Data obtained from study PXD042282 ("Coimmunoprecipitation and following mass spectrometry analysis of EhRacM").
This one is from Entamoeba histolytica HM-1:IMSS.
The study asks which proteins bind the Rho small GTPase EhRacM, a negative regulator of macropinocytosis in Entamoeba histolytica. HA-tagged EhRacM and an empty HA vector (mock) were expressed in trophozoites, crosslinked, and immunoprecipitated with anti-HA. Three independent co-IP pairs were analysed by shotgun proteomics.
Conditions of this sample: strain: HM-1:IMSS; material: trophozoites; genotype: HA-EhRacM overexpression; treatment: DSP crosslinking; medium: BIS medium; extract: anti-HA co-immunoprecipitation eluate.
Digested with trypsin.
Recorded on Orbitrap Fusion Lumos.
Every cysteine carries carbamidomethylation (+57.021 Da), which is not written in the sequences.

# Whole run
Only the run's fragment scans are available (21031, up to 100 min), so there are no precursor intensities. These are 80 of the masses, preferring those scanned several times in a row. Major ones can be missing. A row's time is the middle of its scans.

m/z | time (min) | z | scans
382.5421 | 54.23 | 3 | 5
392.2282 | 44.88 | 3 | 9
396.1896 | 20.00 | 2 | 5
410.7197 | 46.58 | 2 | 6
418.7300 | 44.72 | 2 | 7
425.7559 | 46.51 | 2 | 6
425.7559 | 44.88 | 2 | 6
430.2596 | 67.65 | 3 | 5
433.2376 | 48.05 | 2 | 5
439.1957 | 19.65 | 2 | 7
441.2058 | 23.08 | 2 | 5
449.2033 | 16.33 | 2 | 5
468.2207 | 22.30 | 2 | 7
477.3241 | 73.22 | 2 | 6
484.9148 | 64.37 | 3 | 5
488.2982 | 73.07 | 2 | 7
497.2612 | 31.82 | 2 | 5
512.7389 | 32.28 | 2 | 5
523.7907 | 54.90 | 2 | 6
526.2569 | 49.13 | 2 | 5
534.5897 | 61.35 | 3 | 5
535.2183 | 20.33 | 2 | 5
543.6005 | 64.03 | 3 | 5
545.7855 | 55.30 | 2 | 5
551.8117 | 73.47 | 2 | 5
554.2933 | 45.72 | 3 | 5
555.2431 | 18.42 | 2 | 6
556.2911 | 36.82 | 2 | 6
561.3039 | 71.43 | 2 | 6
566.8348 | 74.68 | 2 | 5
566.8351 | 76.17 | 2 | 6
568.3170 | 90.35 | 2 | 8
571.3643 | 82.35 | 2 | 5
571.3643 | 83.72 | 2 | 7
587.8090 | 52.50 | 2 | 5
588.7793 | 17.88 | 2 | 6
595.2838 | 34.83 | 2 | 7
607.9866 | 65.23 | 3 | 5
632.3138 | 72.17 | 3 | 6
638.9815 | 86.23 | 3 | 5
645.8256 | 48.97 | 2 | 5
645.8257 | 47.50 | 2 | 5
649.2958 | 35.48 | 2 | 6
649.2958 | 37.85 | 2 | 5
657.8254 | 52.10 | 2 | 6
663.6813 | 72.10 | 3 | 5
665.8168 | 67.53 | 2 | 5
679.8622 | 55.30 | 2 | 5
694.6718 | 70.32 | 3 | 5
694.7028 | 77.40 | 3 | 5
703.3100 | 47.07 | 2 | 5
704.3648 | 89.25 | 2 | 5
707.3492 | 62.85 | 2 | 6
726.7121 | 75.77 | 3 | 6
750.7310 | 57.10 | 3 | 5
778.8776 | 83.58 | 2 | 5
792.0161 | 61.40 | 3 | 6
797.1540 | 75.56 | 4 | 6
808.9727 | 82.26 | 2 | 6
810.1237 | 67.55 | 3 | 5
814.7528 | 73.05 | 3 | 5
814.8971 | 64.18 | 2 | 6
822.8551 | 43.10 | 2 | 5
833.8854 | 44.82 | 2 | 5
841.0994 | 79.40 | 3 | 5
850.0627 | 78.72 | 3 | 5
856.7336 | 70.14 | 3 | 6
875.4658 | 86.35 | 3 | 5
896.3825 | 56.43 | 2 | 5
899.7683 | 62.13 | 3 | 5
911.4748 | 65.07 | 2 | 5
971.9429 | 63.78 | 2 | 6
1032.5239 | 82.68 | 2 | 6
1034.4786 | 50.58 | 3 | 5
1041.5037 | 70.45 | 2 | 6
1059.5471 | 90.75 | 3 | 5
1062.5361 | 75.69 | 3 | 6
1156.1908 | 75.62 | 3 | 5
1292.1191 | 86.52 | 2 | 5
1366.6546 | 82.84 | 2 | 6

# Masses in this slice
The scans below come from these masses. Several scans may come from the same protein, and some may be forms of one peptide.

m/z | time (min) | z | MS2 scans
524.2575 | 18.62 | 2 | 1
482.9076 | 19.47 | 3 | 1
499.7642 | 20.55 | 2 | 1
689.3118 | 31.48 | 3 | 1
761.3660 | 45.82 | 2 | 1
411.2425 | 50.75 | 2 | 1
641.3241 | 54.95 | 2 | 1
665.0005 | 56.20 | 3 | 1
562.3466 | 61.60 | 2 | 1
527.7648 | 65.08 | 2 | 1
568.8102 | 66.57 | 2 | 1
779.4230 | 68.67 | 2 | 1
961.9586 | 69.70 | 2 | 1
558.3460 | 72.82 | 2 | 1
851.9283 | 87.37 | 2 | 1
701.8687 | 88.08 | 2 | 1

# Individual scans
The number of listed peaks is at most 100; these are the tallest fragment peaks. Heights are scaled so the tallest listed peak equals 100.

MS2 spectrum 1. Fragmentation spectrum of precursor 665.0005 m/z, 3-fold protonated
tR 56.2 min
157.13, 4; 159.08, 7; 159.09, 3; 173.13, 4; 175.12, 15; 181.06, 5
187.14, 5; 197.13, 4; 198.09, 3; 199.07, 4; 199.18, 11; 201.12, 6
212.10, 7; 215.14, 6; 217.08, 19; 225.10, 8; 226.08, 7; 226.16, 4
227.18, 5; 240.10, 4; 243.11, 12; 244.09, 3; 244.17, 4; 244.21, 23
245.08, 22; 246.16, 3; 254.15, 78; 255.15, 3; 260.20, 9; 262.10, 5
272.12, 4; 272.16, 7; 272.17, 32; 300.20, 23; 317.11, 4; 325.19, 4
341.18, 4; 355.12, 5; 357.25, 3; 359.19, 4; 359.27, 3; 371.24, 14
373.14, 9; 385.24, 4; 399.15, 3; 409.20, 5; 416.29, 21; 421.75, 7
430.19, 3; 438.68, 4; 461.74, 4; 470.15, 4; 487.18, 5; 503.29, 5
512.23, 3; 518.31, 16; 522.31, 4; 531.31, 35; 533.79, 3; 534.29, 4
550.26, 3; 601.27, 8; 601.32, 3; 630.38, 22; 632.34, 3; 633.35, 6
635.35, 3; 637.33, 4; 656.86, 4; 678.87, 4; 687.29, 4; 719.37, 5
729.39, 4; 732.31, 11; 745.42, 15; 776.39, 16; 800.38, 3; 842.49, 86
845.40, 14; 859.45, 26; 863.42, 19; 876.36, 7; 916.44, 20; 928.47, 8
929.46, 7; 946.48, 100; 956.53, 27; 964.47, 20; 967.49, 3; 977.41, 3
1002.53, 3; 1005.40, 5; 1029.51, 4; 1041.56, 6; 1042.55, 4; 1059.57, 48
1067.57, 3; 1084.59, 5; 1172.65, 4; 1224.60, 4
Proposed peptide: M(ox)NHLGYIAITSGSENITR
ID confidence: highly likely, 90%
Fragment annotation:
- 175.12: y1
- 503.29: y4
- 632.34: y5
- 719.37: y6
- 776.39: y7
- 863.42: y8
- 964.47: y9
- 399.15: b3
- 512.23: b4
- 732.31: b6
- 845.40: b7
- 916.44: b8
- 1029.51: b9
- 371.24: y3-H2O
- 198.09: b2-CH4SO
Likely interfering peptide: DEQNPNLFVPR [z=2] - b2 245.08, b3 373.14, b4 487.18, y4 518.31, y7 842.49, y8 956.53, y9 1084.59

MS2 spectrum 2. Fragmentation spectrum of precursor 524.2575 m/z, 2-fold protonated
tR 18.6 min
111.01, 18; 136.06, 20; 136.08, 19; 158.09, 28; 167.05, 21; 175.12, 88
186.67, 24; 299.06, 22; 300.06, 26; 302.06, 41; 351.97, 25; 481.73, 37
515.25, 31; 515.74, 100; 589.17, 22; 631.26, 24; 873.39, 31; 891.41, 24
Proposed peptide: RSEEEIER
ID confidence: more likely than not, 75%
Fragment annotation:
- 175.12: y1
- 891.41: y7
- 631.26: b5
- 873.39: b7
- 158.09: y1-NH3
- 515.25: prec-H2O(2+)
- 515.74: prec-NH3(2+)

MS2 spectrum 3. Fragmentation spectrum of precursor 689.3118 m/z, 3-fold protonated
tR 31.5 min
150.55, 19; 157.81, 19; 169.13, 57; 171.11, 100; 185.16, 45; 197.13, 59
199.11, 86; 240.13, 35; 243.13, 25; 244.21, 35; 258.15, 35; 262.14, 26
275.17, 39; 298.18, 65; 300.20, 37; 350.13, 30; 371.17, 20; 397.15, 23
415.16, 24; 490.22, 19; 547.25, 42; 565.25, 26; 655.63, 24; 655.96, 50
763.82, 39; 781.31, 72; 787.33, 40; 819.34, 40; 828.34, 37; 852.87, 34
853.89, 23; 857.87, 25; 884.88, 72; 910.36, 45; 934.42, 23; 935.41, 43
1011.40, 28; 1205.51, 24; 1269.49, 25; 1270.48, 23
Proposed peptide: TPVIEEKEETESM(ox)GNNDK
ID confidence: almost certain, 99%
Fragment annotation:
- 262.14: y2
- 490.22: y4
- 547.25: y5
- 781.31: y7
- 910.36: y8
- 1011.40: y9
- 1269.49: y11
- 763.82: y13(2+)
- 828.34: y14(2+)
- 884.88: y15(2+)
- 934.42: y16(2+)
- 655.63: y17(3+)
- 199.11: b2
- 298.18: b3
- 819.34: y14-H2O(2+)
- 171.11: a2
- 169.13: internal PV-CO
- 197.13: internal PV
- 240.13: internal EK-H2O
- 243.13: internal IE
- 258.15: internal EK
- 655.96: y17(3+) M+1

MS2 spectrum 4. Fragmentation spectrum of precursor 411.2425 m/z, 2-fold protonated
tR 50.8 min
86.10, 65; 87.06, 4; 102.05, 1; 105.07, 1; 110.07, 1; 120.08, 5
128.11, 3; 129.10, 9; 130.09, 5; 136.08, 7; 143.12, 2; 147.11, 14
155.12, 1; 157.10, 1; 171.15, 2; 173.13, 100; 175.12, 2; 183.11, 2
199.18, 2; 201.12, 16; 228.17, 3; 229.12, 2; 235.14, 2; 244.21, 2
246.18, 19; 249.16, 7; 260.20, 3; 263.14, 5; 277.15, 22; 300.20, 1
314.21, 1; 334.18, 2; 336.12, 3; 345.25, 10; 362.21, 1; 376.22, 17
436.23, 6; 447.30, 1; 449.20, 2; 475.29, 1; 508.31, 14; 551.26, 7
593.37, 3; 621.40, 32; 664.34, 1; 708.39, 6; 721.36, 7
Proposed peptide: LDGYLIK
ID confidence: highly likely, 90%
Close rivals: ISFDVIK [less likely, 5%]
Fragment annotation (top candidate):
- 147.11: y1
- 260.20: y2
- 593.37: y5
- 708.39: y6
- 229.12: b2
- 449.20: b4
- 129.10: y1-H2O
- 130.09: y1-NH3
- 201.12: a2
- 334.18: internal GYL
- 336.12: internal DGY
- 86.10: L/I immonium
- 136.08: Y immonium
Likely interfering peptide: SIIYVVK [z=2] - y2 246.18, b3 314.21, y3 345.25, y4 508.31, y5 621.40

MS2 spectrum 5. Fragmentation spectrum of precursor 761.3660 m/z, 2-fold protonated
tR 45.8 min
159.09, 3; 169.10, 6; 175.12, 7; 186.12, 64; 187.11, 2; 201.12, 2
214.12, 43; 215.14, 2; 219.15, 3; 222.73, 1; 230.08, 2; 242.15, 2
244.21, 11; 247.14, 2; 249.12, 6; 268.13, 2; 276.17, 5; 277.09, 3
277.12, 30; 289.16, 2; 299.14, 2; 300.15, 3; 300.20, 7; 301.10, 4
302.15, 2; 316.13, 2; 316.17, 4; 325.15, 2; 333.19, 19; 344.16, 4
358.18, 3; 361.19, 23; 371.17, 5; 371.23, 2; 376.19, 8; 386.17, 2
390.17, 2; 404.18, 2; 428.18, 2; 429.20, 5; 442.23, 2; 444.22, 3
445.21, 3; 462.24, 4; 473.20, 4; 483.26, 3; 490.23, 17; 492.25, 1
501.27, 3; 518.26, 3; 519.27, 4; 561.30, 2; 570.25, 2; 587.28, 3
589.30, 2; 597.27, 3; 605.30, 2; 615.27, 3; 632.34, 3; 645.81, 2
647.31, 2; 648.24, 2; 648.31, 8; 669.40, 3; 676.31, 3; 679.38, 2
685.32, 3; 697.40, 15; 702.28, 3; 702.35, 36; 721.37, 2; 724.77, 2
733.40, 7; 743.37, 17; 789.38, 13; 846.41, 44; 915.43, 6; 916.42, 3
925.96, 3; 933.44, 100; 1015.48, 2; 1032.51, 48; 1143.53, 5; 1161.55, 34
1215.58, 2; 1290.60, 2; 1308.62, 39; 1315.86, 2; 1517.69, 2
Proposed peptide: NVFEVSGSPNSQTR
ID confidence: almost certain, 99%
Fragment annotation:
- 175.12: y1
- 276.17: y2
- 605.30: y5
- 702.35: y6
- 789.38: y7
- 846.41: y8
- 933.44: y9
- 1032.51: y10
- 1161.55: y11
- 1308.62: y12
- 214.12: b2
- 361.19: b3
- 490.23: b4
- 589.30: b5
- 685.32: y6-NH3
- 915.43: y9-H2O
- 916.42: y9-NH3
- 1015.48: y10-NH3
- 1143.53: y11-H2O
- 1290.60: y12-H2O
- 645.81: y12-H2O(2+)
- 344.16: b3-NH3
- 473.20: b4-NH3
- 186.12: a2
- 333.19: a3
- 462.24: a4
- 561.30: a5
- 169.10: internal VS-H2O
- 187.11: internal VS
- 219.15: internal VF-CO
- 247.14: internal VF
- 249.12: internal FE-CO
- 277.12: internal FE
- 299.14: internal SPN
- 358.18: internal VFE-H2O
- 376.19: internal VFE

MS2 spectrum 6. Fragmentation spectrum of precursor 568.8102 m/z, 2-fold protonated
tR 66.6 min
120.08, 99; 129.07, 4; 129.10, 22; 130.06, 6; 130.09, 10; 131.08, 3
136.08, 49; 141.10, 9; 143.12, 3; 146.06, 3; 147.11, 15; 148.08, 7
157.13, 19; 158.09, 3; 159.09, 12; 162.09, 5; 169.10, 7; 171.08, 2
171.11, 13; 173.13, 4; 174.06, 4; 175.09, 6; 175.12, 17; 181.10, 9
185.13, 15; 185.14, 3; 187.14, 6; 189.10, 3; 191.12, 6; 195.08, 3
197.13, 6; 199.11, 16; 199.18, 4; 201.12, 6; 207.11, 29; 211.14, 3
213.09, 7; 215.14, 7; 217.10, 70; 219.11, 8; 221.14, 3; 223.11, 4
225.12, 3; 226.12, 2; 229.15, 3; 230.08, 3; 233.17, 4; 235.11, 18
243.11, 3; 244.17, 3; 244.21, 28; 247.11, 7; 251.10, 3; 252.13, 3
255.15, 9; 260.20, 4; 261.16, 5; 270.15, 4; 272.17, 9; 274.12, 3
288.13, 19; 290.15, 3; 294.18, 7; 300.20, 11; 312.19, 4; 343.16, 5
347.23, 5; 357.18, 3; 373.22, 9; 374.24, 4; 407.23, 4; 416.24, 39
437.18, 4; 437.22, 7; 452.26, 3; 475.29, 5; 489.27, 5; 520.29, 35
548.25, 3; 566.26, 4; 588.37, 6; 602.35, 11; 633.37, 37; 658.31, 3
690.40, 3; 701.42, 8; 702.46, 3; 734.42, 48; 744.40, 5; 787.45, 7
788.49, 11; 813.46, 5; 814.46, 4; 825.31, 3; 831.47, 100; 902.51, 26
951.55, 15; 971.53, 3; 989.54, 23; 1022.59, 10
Proposed peptide: FSAPTLFTPR
ID confidence: almost certain, 99%
Fragment annotation:
- 175.12: y1
- 272.17: y2
- 373.22: y3
- 520.29: y4
- 633.37: y5
- 734.42: y6
- 831.47: y7
- 416.24: y7(2+)
- 902.51: y8
- 989.54: y9
- 235.11: b2
- 158.09: y1-NH3
- 255.15: y2-NH3
- 813.46: y7-H2O
- 407.23: y7-H2O(2+)
- 971.53: y9-H2O
- 217.10: b2-H2O
- 288.13: b3-H2O
- 207.11: a2
- 141.10: internal AP-CO
- 169.10: internal AP
- 171.11: internal PT-CO
- 181.10: internal PT-H2O
- 187.14: internal TL-CO
- 197.13: internal TL-H2O
- 199.11: internal PT
- 215.14: internal TL
- 233.17: internal LF-CO
- 252.13: internal APT-H2O
- 261.16: internal LF
- 270.15: internal APT
- 294.18: internal PTL-H2O
- 312.19: internal PTL
- 357.18: internal SAPT
- 120.08: F immonium

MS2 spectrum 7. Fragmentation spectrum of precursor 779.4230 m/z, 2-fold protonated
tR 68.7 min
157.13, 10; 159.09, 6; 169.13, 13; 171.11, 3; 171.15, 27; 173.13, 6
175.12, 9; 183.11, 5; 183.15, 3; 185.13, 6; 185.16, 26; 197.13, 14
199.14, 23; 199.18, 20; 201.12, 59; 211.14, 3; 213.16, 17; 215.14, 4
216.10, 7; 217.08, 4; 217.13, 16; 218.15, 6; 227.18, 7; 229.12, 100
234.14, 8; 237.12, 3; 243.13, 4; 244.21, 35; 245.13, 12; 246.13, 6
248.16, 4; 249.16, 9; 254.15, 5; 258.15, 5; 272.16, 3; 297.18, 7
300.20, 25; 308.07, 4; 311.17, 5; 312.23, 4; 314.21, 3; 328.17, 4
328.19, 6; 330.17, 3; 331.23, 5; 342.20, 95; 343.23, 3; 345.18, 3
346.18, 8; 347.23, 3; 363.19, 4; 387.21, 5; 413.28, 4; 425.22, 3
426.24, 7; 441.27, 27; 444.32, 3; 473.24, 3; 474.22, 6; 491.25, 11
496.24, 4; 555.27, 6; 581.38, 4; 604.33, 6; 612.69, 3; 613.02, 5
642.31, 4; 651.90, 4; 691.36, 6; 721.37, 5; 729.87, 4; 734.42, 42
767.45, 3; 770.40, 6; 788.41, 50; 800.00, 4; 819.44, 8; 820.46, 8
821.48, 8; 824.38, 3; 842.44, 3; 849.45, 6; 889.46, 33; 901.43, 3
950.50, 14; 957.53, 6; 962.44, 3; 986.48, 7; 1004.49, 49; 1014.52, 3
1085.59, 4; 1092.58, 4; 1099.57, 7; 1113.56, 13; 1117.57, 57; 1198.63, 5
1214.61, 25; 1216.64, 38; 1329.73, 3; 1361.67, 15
Proposed peptide: DLIVIDTPSLQESK
ID confidence: almost certain, 99%
Fragment annotation:
- 234.14: y2
- 363.19: y3
- 491.25: y4
- 604.33: y5
- 691.36: y6
- 788.41: y7
- 889.46: y8
- 1004.49: y9
- 1117.57: y10
- 1216.64: y11
- 1329.73: y12
- 229.12: b2
- 342.20: b3
- 441.27: b4
- 345.18: y3-H2O
- 473.24: y4-H2O
- 474.22: y4-NH3
- 986.48: y9-H2O
- 1099.57: y10-H2O
- 1198.63: y11-H2O
- 201.12: a2
- 314.21: a3
- 413.28: a4
- 185.16: internal IV-CO
- 199.18: internal LI-CO
- 213.16: internal IV
- 217.08: internal DT
- 227.18: internal LI
- 328.19: internal VID
- 330.17: internal IDT
- 555.27: internal PSLQE
- 642.31: internal PSLQES
Likely interfering peptide: VVIASIM(ox)CM(ox)DNADDWHLLAK [z=3] - b2 199.14, y2 218.15, b3 312.23, y3 331.23, y4 444.32, y5 581.38, y6 767.45

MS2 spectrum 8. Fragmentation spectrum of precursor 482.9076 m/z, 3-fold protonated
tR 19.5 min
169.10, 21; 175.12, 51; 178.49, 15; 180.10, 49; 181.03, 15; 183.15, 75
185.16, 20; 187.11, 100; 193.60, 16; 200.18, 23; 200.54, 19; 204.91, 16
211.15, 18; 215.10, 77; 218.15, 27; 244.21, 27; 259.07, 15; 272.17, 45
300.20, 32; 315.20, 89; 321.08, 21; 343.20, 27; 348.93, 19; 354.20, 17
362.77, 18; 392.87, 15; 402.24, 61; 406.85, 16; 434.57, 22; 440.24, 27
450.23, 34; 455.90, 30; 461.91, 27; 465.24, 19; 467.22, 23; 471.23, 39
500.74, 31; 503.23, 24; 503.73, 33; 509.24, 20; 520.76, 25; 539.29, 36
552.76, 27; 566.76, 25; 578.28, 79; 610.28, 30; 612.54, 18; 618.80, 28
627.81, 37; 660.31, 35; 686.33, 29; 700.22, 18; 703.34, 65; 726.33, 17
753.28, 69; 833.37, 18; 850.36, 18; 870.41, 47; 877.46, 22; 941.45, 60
Proposed peptide: KVDVATM(ox)M(ox)HSPAK
ID confidence: almost certain, 99%
Fragment annotation:
- 218.15: y2
- 315.20: y3
- 402.24: y4
- 539.29: y5
- 686.33: y6
- 833.37: y7
- 503.23: y9(2+)
- 552.76: y10(2+)
- 610.28: y11(2+)
- 343.20: b3
- 566.76: b10(2+)
- 870.41: y8-CH4SO
- 941.45: y9-CH4SO
- 471.23: y9-CH4SO(2+)
- 520.76: y10-CH4SO(2+)
- 578.28: y11-CH4SO(2+)
- 211.15: b2-NH3
- 200.18: a2

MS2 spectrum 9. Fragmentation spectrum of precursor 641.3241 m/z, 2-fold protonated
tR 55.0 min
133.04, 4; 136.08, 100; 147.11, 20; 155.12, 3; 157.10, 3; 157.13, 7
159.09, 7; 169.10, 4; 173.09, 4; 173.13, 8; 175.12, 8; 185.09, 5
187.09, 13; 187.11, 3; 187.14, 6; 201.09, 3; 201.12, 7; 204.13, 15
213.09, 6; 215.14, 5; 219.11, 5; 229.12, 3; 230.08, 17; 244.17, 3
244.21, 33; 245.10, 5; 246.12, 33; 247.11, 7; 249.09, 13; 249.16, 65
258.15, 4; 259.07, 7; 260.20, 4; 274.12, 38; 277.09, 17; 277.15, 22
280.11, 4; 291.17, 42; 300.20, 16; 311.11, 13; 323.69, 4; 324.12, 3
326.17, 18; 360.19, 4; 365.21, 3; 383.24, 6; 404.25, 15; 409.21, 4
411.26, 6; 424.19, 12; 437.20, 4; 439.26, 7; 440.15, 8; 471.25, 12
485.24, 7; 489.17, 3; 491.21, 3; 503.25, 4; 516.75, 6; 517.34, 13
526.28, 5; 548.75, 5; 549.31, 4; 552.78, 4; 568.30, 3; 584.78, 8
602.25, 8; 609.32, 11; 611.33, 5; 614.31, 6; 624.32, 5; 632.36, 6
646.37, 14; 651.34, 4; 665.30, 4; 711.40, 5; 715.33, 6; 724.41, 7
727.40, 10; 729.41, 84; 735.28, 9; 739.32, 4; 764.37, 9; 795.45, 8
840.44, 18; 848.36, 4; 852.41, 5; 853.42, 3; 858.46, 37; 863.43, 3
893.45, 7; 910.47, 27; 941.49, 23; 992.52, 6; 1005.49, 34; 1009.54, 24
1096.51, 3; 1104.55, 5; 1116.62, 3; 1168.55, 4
Proposed peptide: LYM(ox)EPDLISGK
ID confidence: almost certain, 99%
Fragment annotation:
- 147.11: y1
- 204.13: y2
- 291.17: y3
- 404.25: y4
- 517.34: y5
- 632.36: y6
- 729.41: y7
- 365.21: y7(2+)
- 858.46: y8
- 1005.49: y9
- 503.25: y9(2+)
- 1168.55: y10
- 584.78: y10(2+)
- 277.15: b2
- 424.19: b3
- 187.11: y2-NH3
- 711.40: y7-H2O
- 840.44: y8-H2O
- 941.49: y9-CH4SO
- 471.25: y9-CH4SO(2+)
- 1104.55: y10-CH4SO
- 552.78: y10-CH4SO(2+)
- 360.19: b3-CH4SO
- 249.16: a2
- 609.32: prec-CH4SO(2+)
- 173.13: internal IS-CO
- 185.09: internal PD-CO
- 201.12: internal IS
- 213.09: internal PD
- 229.12: internal DL
- 249.09: internal M(ox)E-CO
- 258.15: internal ISG
- 259.07: internal M(ox)E-H2O
- 277.09: internal M(ox)E
- 311.11: internal YM(ox)
- 326.17: internal PDL
- 439.26: internal PDLI
- 440.15: internal YM(ox)E
- 489.17: internal M(ox)EPD
- 526.28: internal PDLIS
- 136.08: Y immonium

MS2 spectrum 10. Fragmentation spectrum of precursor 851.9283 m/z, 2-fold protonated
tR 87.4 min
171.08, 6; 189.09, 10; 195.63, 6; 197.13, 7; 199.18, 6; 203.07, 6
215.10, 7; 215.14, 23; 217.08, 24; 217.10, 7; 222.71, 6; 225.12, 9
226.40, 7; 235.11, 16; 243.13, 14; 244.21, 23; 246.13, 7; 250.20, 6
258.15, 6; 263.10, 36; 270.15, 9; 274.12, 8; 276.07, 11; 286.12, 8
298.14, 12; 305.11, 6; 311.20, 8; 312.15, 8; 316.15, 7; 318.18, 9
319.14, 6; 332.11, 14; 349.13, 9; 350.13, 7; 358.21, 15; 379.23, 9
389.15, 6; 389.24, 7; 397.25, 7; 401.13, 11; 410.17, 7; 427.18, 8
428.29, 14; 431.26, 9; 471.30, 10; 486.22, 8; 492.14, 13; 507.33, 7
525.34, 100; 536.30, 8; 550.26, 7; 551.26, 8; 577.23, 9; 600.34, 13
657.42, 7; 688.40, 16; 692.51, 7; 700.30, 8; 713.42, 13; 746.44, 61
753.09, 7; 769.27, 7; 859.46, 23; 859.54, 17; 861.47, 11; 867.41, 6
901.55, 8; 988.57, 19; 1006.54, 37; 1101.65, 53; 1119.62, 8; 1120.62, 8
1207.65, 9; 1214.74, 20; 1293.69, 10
Proposed peptide: FDFSSLFGNYPPALK
ID confidence: almost certain, 99%
Fragment annotation:
- 428.29: y4
- 525.34: y5
- 688.40: y6
- 859.46: y8
- 1006.54: y9
- 1119.62: y10
- 1293.69: y12
- 263.10: b2
- 410.17: b3
- 235.11: a2
- 319.14: internal FGN
- 350.13: internal DFS
- 379.23: internal PPAL
- 1120.62: y10 M+1

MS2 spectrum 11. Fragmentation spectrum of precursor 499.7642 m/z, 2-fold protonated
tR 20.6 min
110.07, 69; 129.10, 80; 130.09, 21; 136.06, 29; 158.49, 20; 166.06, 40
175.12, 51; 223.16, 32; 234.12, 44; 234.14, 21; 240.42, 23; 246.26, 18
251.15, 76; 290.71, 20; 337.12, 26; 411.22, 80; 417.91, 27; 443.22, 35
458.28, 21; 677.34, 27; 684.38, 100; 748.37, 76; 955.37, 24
Proposed peptide: LHAQNM(ox)LR
ID confidence: almost certain, 99%
Fragment annotation:
- 175.12: y1
- 677.34: y5
- 748.37: y6
- 443.22: y7(2+)
- 251.15: b2
- 684.38: y6-CH4SO
- 411.22: y7-CH4SO(2+)
- 223.16: a2
- 110.07: H immonium

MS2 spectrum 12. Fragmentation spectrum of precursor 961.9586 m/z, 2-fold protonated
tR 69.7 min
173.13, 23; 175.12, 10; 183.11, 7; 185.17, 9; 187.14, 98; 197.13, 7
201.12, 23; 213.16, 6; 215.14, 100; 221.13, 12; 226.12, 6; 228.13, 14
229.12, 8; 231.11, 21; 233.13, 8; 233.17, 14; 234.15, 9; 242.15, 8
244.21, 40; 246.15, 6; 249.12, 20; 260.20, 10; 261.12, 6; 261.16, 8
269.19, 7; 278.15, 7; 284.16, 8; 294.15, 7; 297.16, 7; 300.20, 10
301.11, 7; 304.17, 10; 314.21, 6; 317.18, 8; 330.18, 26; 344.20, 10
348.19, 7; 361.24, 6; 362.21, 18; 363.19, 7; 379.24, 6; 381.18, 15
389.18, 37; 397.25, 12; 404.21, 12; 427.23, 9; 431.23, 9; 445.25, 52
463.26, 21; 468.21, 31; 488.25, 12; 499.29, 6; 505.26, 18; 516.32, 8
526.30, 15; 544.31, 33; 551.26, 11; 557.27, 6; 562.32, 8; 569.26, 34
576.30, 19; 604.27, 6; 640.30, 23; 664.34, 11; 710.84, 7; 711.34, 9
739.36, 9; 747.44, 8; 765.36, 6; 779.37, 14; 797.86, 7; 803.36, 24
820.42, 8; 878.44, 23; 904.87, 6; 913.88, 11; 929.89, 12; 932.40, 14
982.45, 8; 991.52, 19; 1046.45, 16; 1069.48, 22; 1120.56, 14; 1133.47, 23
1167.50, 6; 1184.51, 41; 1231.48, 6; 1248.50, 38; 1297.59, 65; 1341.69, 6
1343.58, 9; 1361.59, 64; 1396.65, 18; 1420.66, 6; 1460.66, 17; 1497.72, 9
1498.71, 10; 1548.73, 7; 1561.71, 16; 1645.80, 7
Proposed peptide: TLFTVLDSNEYATSSM(ox)K
ID confidence: almost certain, 99%
Fragment annotation:
- 294.15: y2
- 381.18: y3
- 468.21: y4
- 569.26: y5
- 640.30: y6
- 803.36: y7
- 932.40: y8
- 1046.45: y9
- 1133.47: y10
- 1248.50: y11
- 1361.59: y12
- 1460.66: y13
- 1561.71: y14
- 215.14: b2
- 362.21: b3
- 463.26: b4
- 562.32: b5
- 991.52: b9
- 1120.56: b10
- 317.18: y3-CH4SO
- 404.21: y4-CH4SO
- 505.26: y5-CH4SO
- 551.26: y5-H2O
- 576.30: y6-CH4SO
- 739.36: y7-CH4SO
- 982.45: y9-CH4SO
- 1069.48: y10-CH4SO
- 1184.51: y11-CH4SO
- 1231.48: y11-NH3
- 1297.59: y12-CH4SO
- 1343.58: y12-H2O
- 1396.65: y13-CH4SO
- 1497.72: y14-CH4SO
- 197.13: b2-H2O
- 344.20: b3-H2O
- 445.25: b4-H2O
- 544.31: b5-H2O
- 187.14: a2
- 173.13: internal TV-CO
- 183.11: internal TV-H2O
- 185.17: internal VL-CO
- 201.12: internal TV
- 213.16: internal VL
- 221.13: internal FT-CO
- 229.12: internal LD
- 231.11: internal FT-H2O
- 233.17: internal LF-CO
- 249.12: internal FT
- 261.16: internal LF
- 314.21: internal TVL
- 330.18: internal FTV-H2O
- 348.19: internal FTV

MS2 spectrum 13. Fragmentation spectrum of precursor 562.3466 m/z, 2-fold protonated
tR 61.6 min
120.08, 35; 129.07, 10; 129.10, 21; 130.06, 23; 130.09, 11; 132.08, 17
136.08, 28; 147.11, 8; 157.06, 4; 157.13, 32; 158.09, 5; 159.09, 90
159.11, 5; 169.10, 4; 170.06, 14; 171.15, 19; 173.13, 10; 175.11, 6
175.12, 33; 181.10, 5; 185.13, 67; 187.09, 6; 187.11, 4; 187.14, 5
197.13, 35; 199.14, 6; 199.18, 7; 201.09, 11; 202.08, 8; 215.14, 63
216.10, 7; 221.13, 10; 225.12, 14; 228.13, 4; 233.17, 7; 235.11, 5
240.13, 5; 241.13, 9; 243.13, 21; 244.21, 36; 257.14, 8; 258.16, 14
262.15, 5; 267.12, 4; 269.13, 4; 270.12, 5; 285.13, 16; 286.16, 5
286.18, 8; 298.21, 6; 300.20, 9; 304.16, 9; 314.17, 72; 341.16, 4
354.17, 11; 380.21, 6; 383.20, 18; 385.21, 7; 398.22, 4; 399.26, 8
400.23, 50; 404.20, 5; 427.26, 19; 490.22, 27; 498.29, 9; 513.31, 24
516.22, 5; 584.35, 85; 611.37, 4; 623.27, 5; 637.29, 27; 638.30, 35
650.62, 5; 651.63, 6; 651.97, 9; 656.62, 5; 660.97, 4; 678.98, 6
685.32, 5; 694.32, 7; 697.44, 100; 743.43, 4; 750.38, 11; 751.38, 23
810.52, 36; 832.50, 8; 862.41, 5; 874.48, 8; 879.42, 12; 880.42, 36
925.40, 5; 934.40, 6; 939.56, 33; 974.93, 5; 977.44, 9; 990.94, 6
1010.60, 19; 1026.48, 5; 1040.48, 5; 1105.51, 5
Proposed peptide: IAEIIAIPQR
ID confidence: almost certain, 99%
Fragment annotation:
- 175.12: y1
- 400.23: y3
- 513.31: y4
- 584.35: y5
- 697.44: y6
- 810.52: y7
- 939.56: y8
- 1010.60: y9
- 185.13: b2
- 314.17: b3
- 427.26: b4
- 611.37: b6
- 158.09: y1-NH3
- 383.20: y3-NH3
- 157.13: a2
- 286.18: a3
- 399.26: a4
- 298.21: internal IIA
Likely interfering peptide: EIELFGEER [z=2] - b2 243.13, y2 304.16, y4 490.22, y5 637.29, y6 750.38, y7 879.42

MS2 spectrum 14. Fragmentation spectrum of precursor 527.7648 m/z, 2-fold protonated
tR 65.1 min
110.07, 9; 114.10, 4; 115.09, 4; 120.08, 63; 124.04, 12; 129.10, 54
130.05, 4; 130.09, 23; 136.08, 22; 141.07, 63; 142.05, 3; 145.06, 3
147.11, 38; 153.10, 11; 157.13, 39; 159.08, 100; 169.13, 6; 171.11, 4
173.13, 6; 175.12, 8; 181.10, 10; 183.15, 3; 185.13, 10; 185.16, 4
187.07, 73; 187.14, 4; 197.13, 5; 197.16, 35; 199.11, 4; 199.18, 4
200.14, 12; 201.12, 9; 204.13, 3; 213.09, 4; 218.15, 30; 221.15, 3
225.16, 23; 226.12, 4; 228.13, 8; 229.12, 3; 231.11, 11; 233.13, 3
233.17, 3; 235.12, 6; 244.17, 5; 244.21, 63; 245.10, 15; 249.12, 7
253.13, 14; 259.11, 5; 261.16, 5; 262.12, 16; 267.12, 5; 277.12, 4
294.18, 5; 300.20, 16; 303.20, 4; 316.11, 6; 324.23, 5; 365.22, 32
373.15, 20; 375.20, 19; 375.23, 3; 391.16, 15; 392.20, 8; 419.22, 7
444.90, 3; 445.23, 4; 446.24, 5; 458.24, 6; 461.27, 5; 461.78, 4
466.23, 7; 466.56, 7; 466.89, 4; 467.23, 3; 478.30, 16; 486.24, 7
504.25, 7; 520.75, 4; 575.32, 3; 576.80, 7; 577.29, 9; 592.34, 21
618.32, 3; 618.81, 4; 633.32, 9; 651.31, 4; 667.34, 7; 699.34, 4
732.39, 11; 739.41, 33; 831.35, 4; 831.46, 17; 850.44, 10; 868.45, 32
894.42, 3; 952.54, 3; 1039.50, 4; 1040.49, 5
Proposed peptide: GEEFNLFAK
ID confidence: almost certain, 99%
Fragment annotation:
- 147.11: y1
- 218.15: y2
- 365.22: y3
- 478.30: y4
- 592.34: y5
- 739.41: y6
- 868.45: y7
- 187.07: b2
- 316.11: b3
- 129.10: y1-H2O
- 130.09: y1-NH3
- 200.14: y2-H2O
- 201.12: y2-NH3
- 461.27: y4-NH3
- 575.32: y5-NH3
- 850.44: y7-H2O
- 159.08: a2
- 373.15: internal EFN-H2O
- 375.20: internal FNL
- 391.16: internal EFN
- 446.24: internal NLFA
- 504.25: internal EFNL
- 120.08: F immonium

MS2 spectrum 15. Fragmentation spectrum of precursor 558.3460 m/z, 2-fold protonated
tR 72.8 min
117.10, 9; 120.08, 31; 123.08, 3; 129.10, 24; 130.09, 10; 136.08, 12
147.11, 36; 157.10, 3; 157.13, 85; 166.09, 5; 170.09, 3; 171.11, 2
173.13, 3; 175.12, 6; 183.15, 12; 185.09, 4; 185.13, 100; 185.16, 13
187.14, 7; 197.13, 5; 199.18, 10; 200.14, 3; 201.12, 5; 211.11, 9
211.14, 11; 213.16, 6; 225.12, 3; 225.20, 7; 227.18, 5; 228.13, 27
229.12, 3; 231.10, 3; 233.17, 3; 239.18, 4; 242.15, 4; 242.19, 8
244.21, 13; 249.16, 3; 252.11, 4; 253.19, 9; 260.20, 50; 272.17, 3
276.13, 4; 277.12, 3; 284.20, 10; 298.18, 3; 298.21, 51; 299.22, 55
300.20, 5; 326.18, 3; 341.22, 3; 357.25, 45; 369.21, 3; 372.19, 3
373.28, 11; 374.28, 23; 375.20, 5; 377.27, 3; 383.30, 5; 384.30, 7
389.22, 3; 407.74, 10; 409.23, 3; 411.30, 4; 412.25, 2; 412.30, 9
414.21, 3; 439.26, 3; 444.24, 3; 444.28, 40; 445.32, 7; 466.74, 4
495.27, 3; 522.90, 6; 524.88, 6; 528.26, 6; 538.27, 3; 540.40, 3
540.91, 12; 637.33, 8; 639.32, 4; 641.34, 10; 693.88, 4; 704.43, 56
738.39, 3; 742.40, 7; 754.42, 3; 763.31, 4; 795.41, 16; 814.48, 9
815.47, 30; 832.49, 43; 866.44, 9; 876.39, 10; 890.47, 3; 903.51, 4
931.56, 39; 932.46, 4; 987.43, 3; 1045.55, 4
Proposed peptide: ALVQFLSPIK
ID confidence: almost certain, 99%
Fragment annotation:
- 147.11: y1
- 260.20: y2
- 357.25: y3
- 444.28: y4
- 704.43: y6
- 832.49: y7
- 931.56: y8
- 185.13: b2
- 284.20: b3
- 412.25: b4
- 129.10: y1-H2O
- 130.09: y1-NH3
- 242.19: y2-H2O
- 814.48: y7-H2O
- 815.47: y7-NH3
- 407.74: y7-H2O(2+)
- 157.13: a2
- 157.10: internal SP-CO
- 173.13: internal LS-CO
- 183.15: internal PI-CO
- 185.09: internal SP
- 185.16: internal LV-CO
- 200.14: internal VQ-CO
- 201.12: internal LS
- 211.14: internal PI
- 213.16: internal LV
- 228.13: internal VQ
- 276.13: internal QF
- 298.18: internal LSP
- 341.22: internal LVQ
- 375.20: internal VQF
- 389.22: internal QFL
- 120.08: F immonium

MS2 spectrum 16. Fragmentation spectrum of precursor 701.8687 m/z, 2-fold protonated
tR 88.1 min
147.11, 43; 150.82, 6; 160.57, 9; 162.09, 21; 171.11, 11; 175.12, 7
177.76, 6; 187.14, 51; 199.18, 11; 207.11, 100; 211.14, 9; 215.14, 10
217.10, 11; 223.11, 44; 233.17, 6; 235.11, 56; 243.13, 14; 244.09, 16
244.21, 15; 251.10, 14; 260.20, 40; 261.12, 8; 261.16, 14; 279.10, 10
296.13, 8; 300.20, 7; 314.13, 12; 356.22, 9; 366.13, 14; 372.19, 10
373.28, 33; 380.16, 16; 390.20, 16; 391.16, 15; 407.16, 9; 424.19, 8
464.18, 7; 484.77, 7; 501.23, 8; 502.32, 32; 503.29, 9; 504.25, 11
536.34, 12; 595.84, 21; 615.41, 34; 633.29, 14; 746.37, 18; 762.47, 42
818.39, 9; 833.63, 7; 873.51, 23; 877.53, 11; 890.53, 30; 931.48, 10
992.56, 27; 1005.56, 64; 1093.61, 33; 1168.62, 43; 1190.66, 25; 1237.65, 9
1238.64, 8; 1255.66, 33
Proposed peptide: FSYDQFLELLK
ID confidence: almost certain, 99%
Fragment annotation:
- 147.11: y1
- 260.20: y2
- 373.28: y3
- 502.32: y4
- 615.41: y5
- 762.47: y6
- 890.53: y7
- 1005.56: y8
- 503.29: y8(2+)
- 1168.62: y9
- 1255.66: y10
- 235.11: b2
- 873.51: y7-NH3
- 1237.65: y10-H2O
- 1238.64: y10-NH3
- 217.10: b2-H2O
- 380.16: b3-H2O
- 207.11: a2
- 215.14: internal LE-CO
- 223.11: internal SY-CO
- 233.17: internal FL-CO
- 243.13: internal LE
- 244.09: internal DQ
- 251.10: internal SY
- 261.16: internal FL
- 279.10: internal YD
- 356.22: internal LEL
- 366.13: internal SYD
- 372.19: internal FLE-H2O
- 390.20: internal FLE
- 391.16: internal DQF
- 407.16: internal YDQ
- 504.25: internal DQFL

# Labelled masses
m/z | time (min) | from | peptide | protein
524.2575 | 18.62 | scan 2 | RSEEEIER (uncertain) | AIG1 family protein (C4MBK3), if the peptide is right
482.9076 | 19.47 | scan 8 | KVDVATM(ox)M(ox)HSPAK | Uncharacterized protein (C4LY01)
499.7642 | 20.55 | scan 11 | LHAQNM(ox)LR | Uncharacterized protein (C4LY01)
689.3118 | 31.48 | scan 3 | TPVIEEKEETESM(ox)GNNDK | AIG1 family protein (C4MBK3)
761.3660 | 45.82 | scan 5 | NVFEVSGSPNSQTR | AIG1 family protein (C4MBK3)
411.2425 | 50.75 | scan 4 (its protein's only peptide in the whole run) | LDGYLIK | LIM zinc finger domain containing protein (C4M043) (rests on one peptide)
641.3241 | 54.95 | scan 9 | LYM(ox)EPDLISGK | Uncharacterized protein (C4LY01)
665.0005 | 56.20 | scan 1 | M(ox)NHLGYIAITSGSENITR | Uncharacterized protein (C4LY01)
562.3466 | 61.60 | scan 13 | IAEIIAIPQR | Uncharacterized protein (C4LY01)
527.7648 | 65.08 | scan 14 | GEEFNLFAK | Uncharacterized protein (C4LY01)
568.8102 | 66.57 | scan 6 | FSAPTLFTPR | Uncharacterized protein (C4LY01)
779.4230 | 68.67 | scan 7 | DLIVIDTPSLQESK | AIG1 family protein (C4MBK3)
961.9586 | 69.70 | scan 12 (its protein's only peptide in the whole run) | TLFTVLDSNEYATSSM(ox)K | N-acetylglucosaminylphosphatidylinositol deacetylase (C4M0W5) (rests on one peptide)
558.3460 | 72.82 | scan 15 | ALVQFLSPIK | Uncharacterized protein (C4LY01)
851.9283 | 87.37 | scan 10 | FDFSSLFGNYPPALK | Uncharacterized protein (C4LY01)
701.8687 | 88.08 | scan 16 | FSYDQFLELLK | Uncharacterized protein (C4LY01)

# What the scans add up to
- Scans 1, 6, 8, 9, 10, 11, 13, 14, 15 and 16: 10 peptides of Uncharacterized protein (EHI_035720, C4LY01). These scans cover residues 127-154, 239-248, 342-351, 367-375, 516-526, 602-614 and 650-683 of its 828 residues.
- Scans 3, 5 and 7: 3 peptides of AIG1 family protein (EHI_022500, C4MBK3). These scans cover residues 34-47, 60-73 and 222-239 of its 306 residues. Scan 2 may belong here too.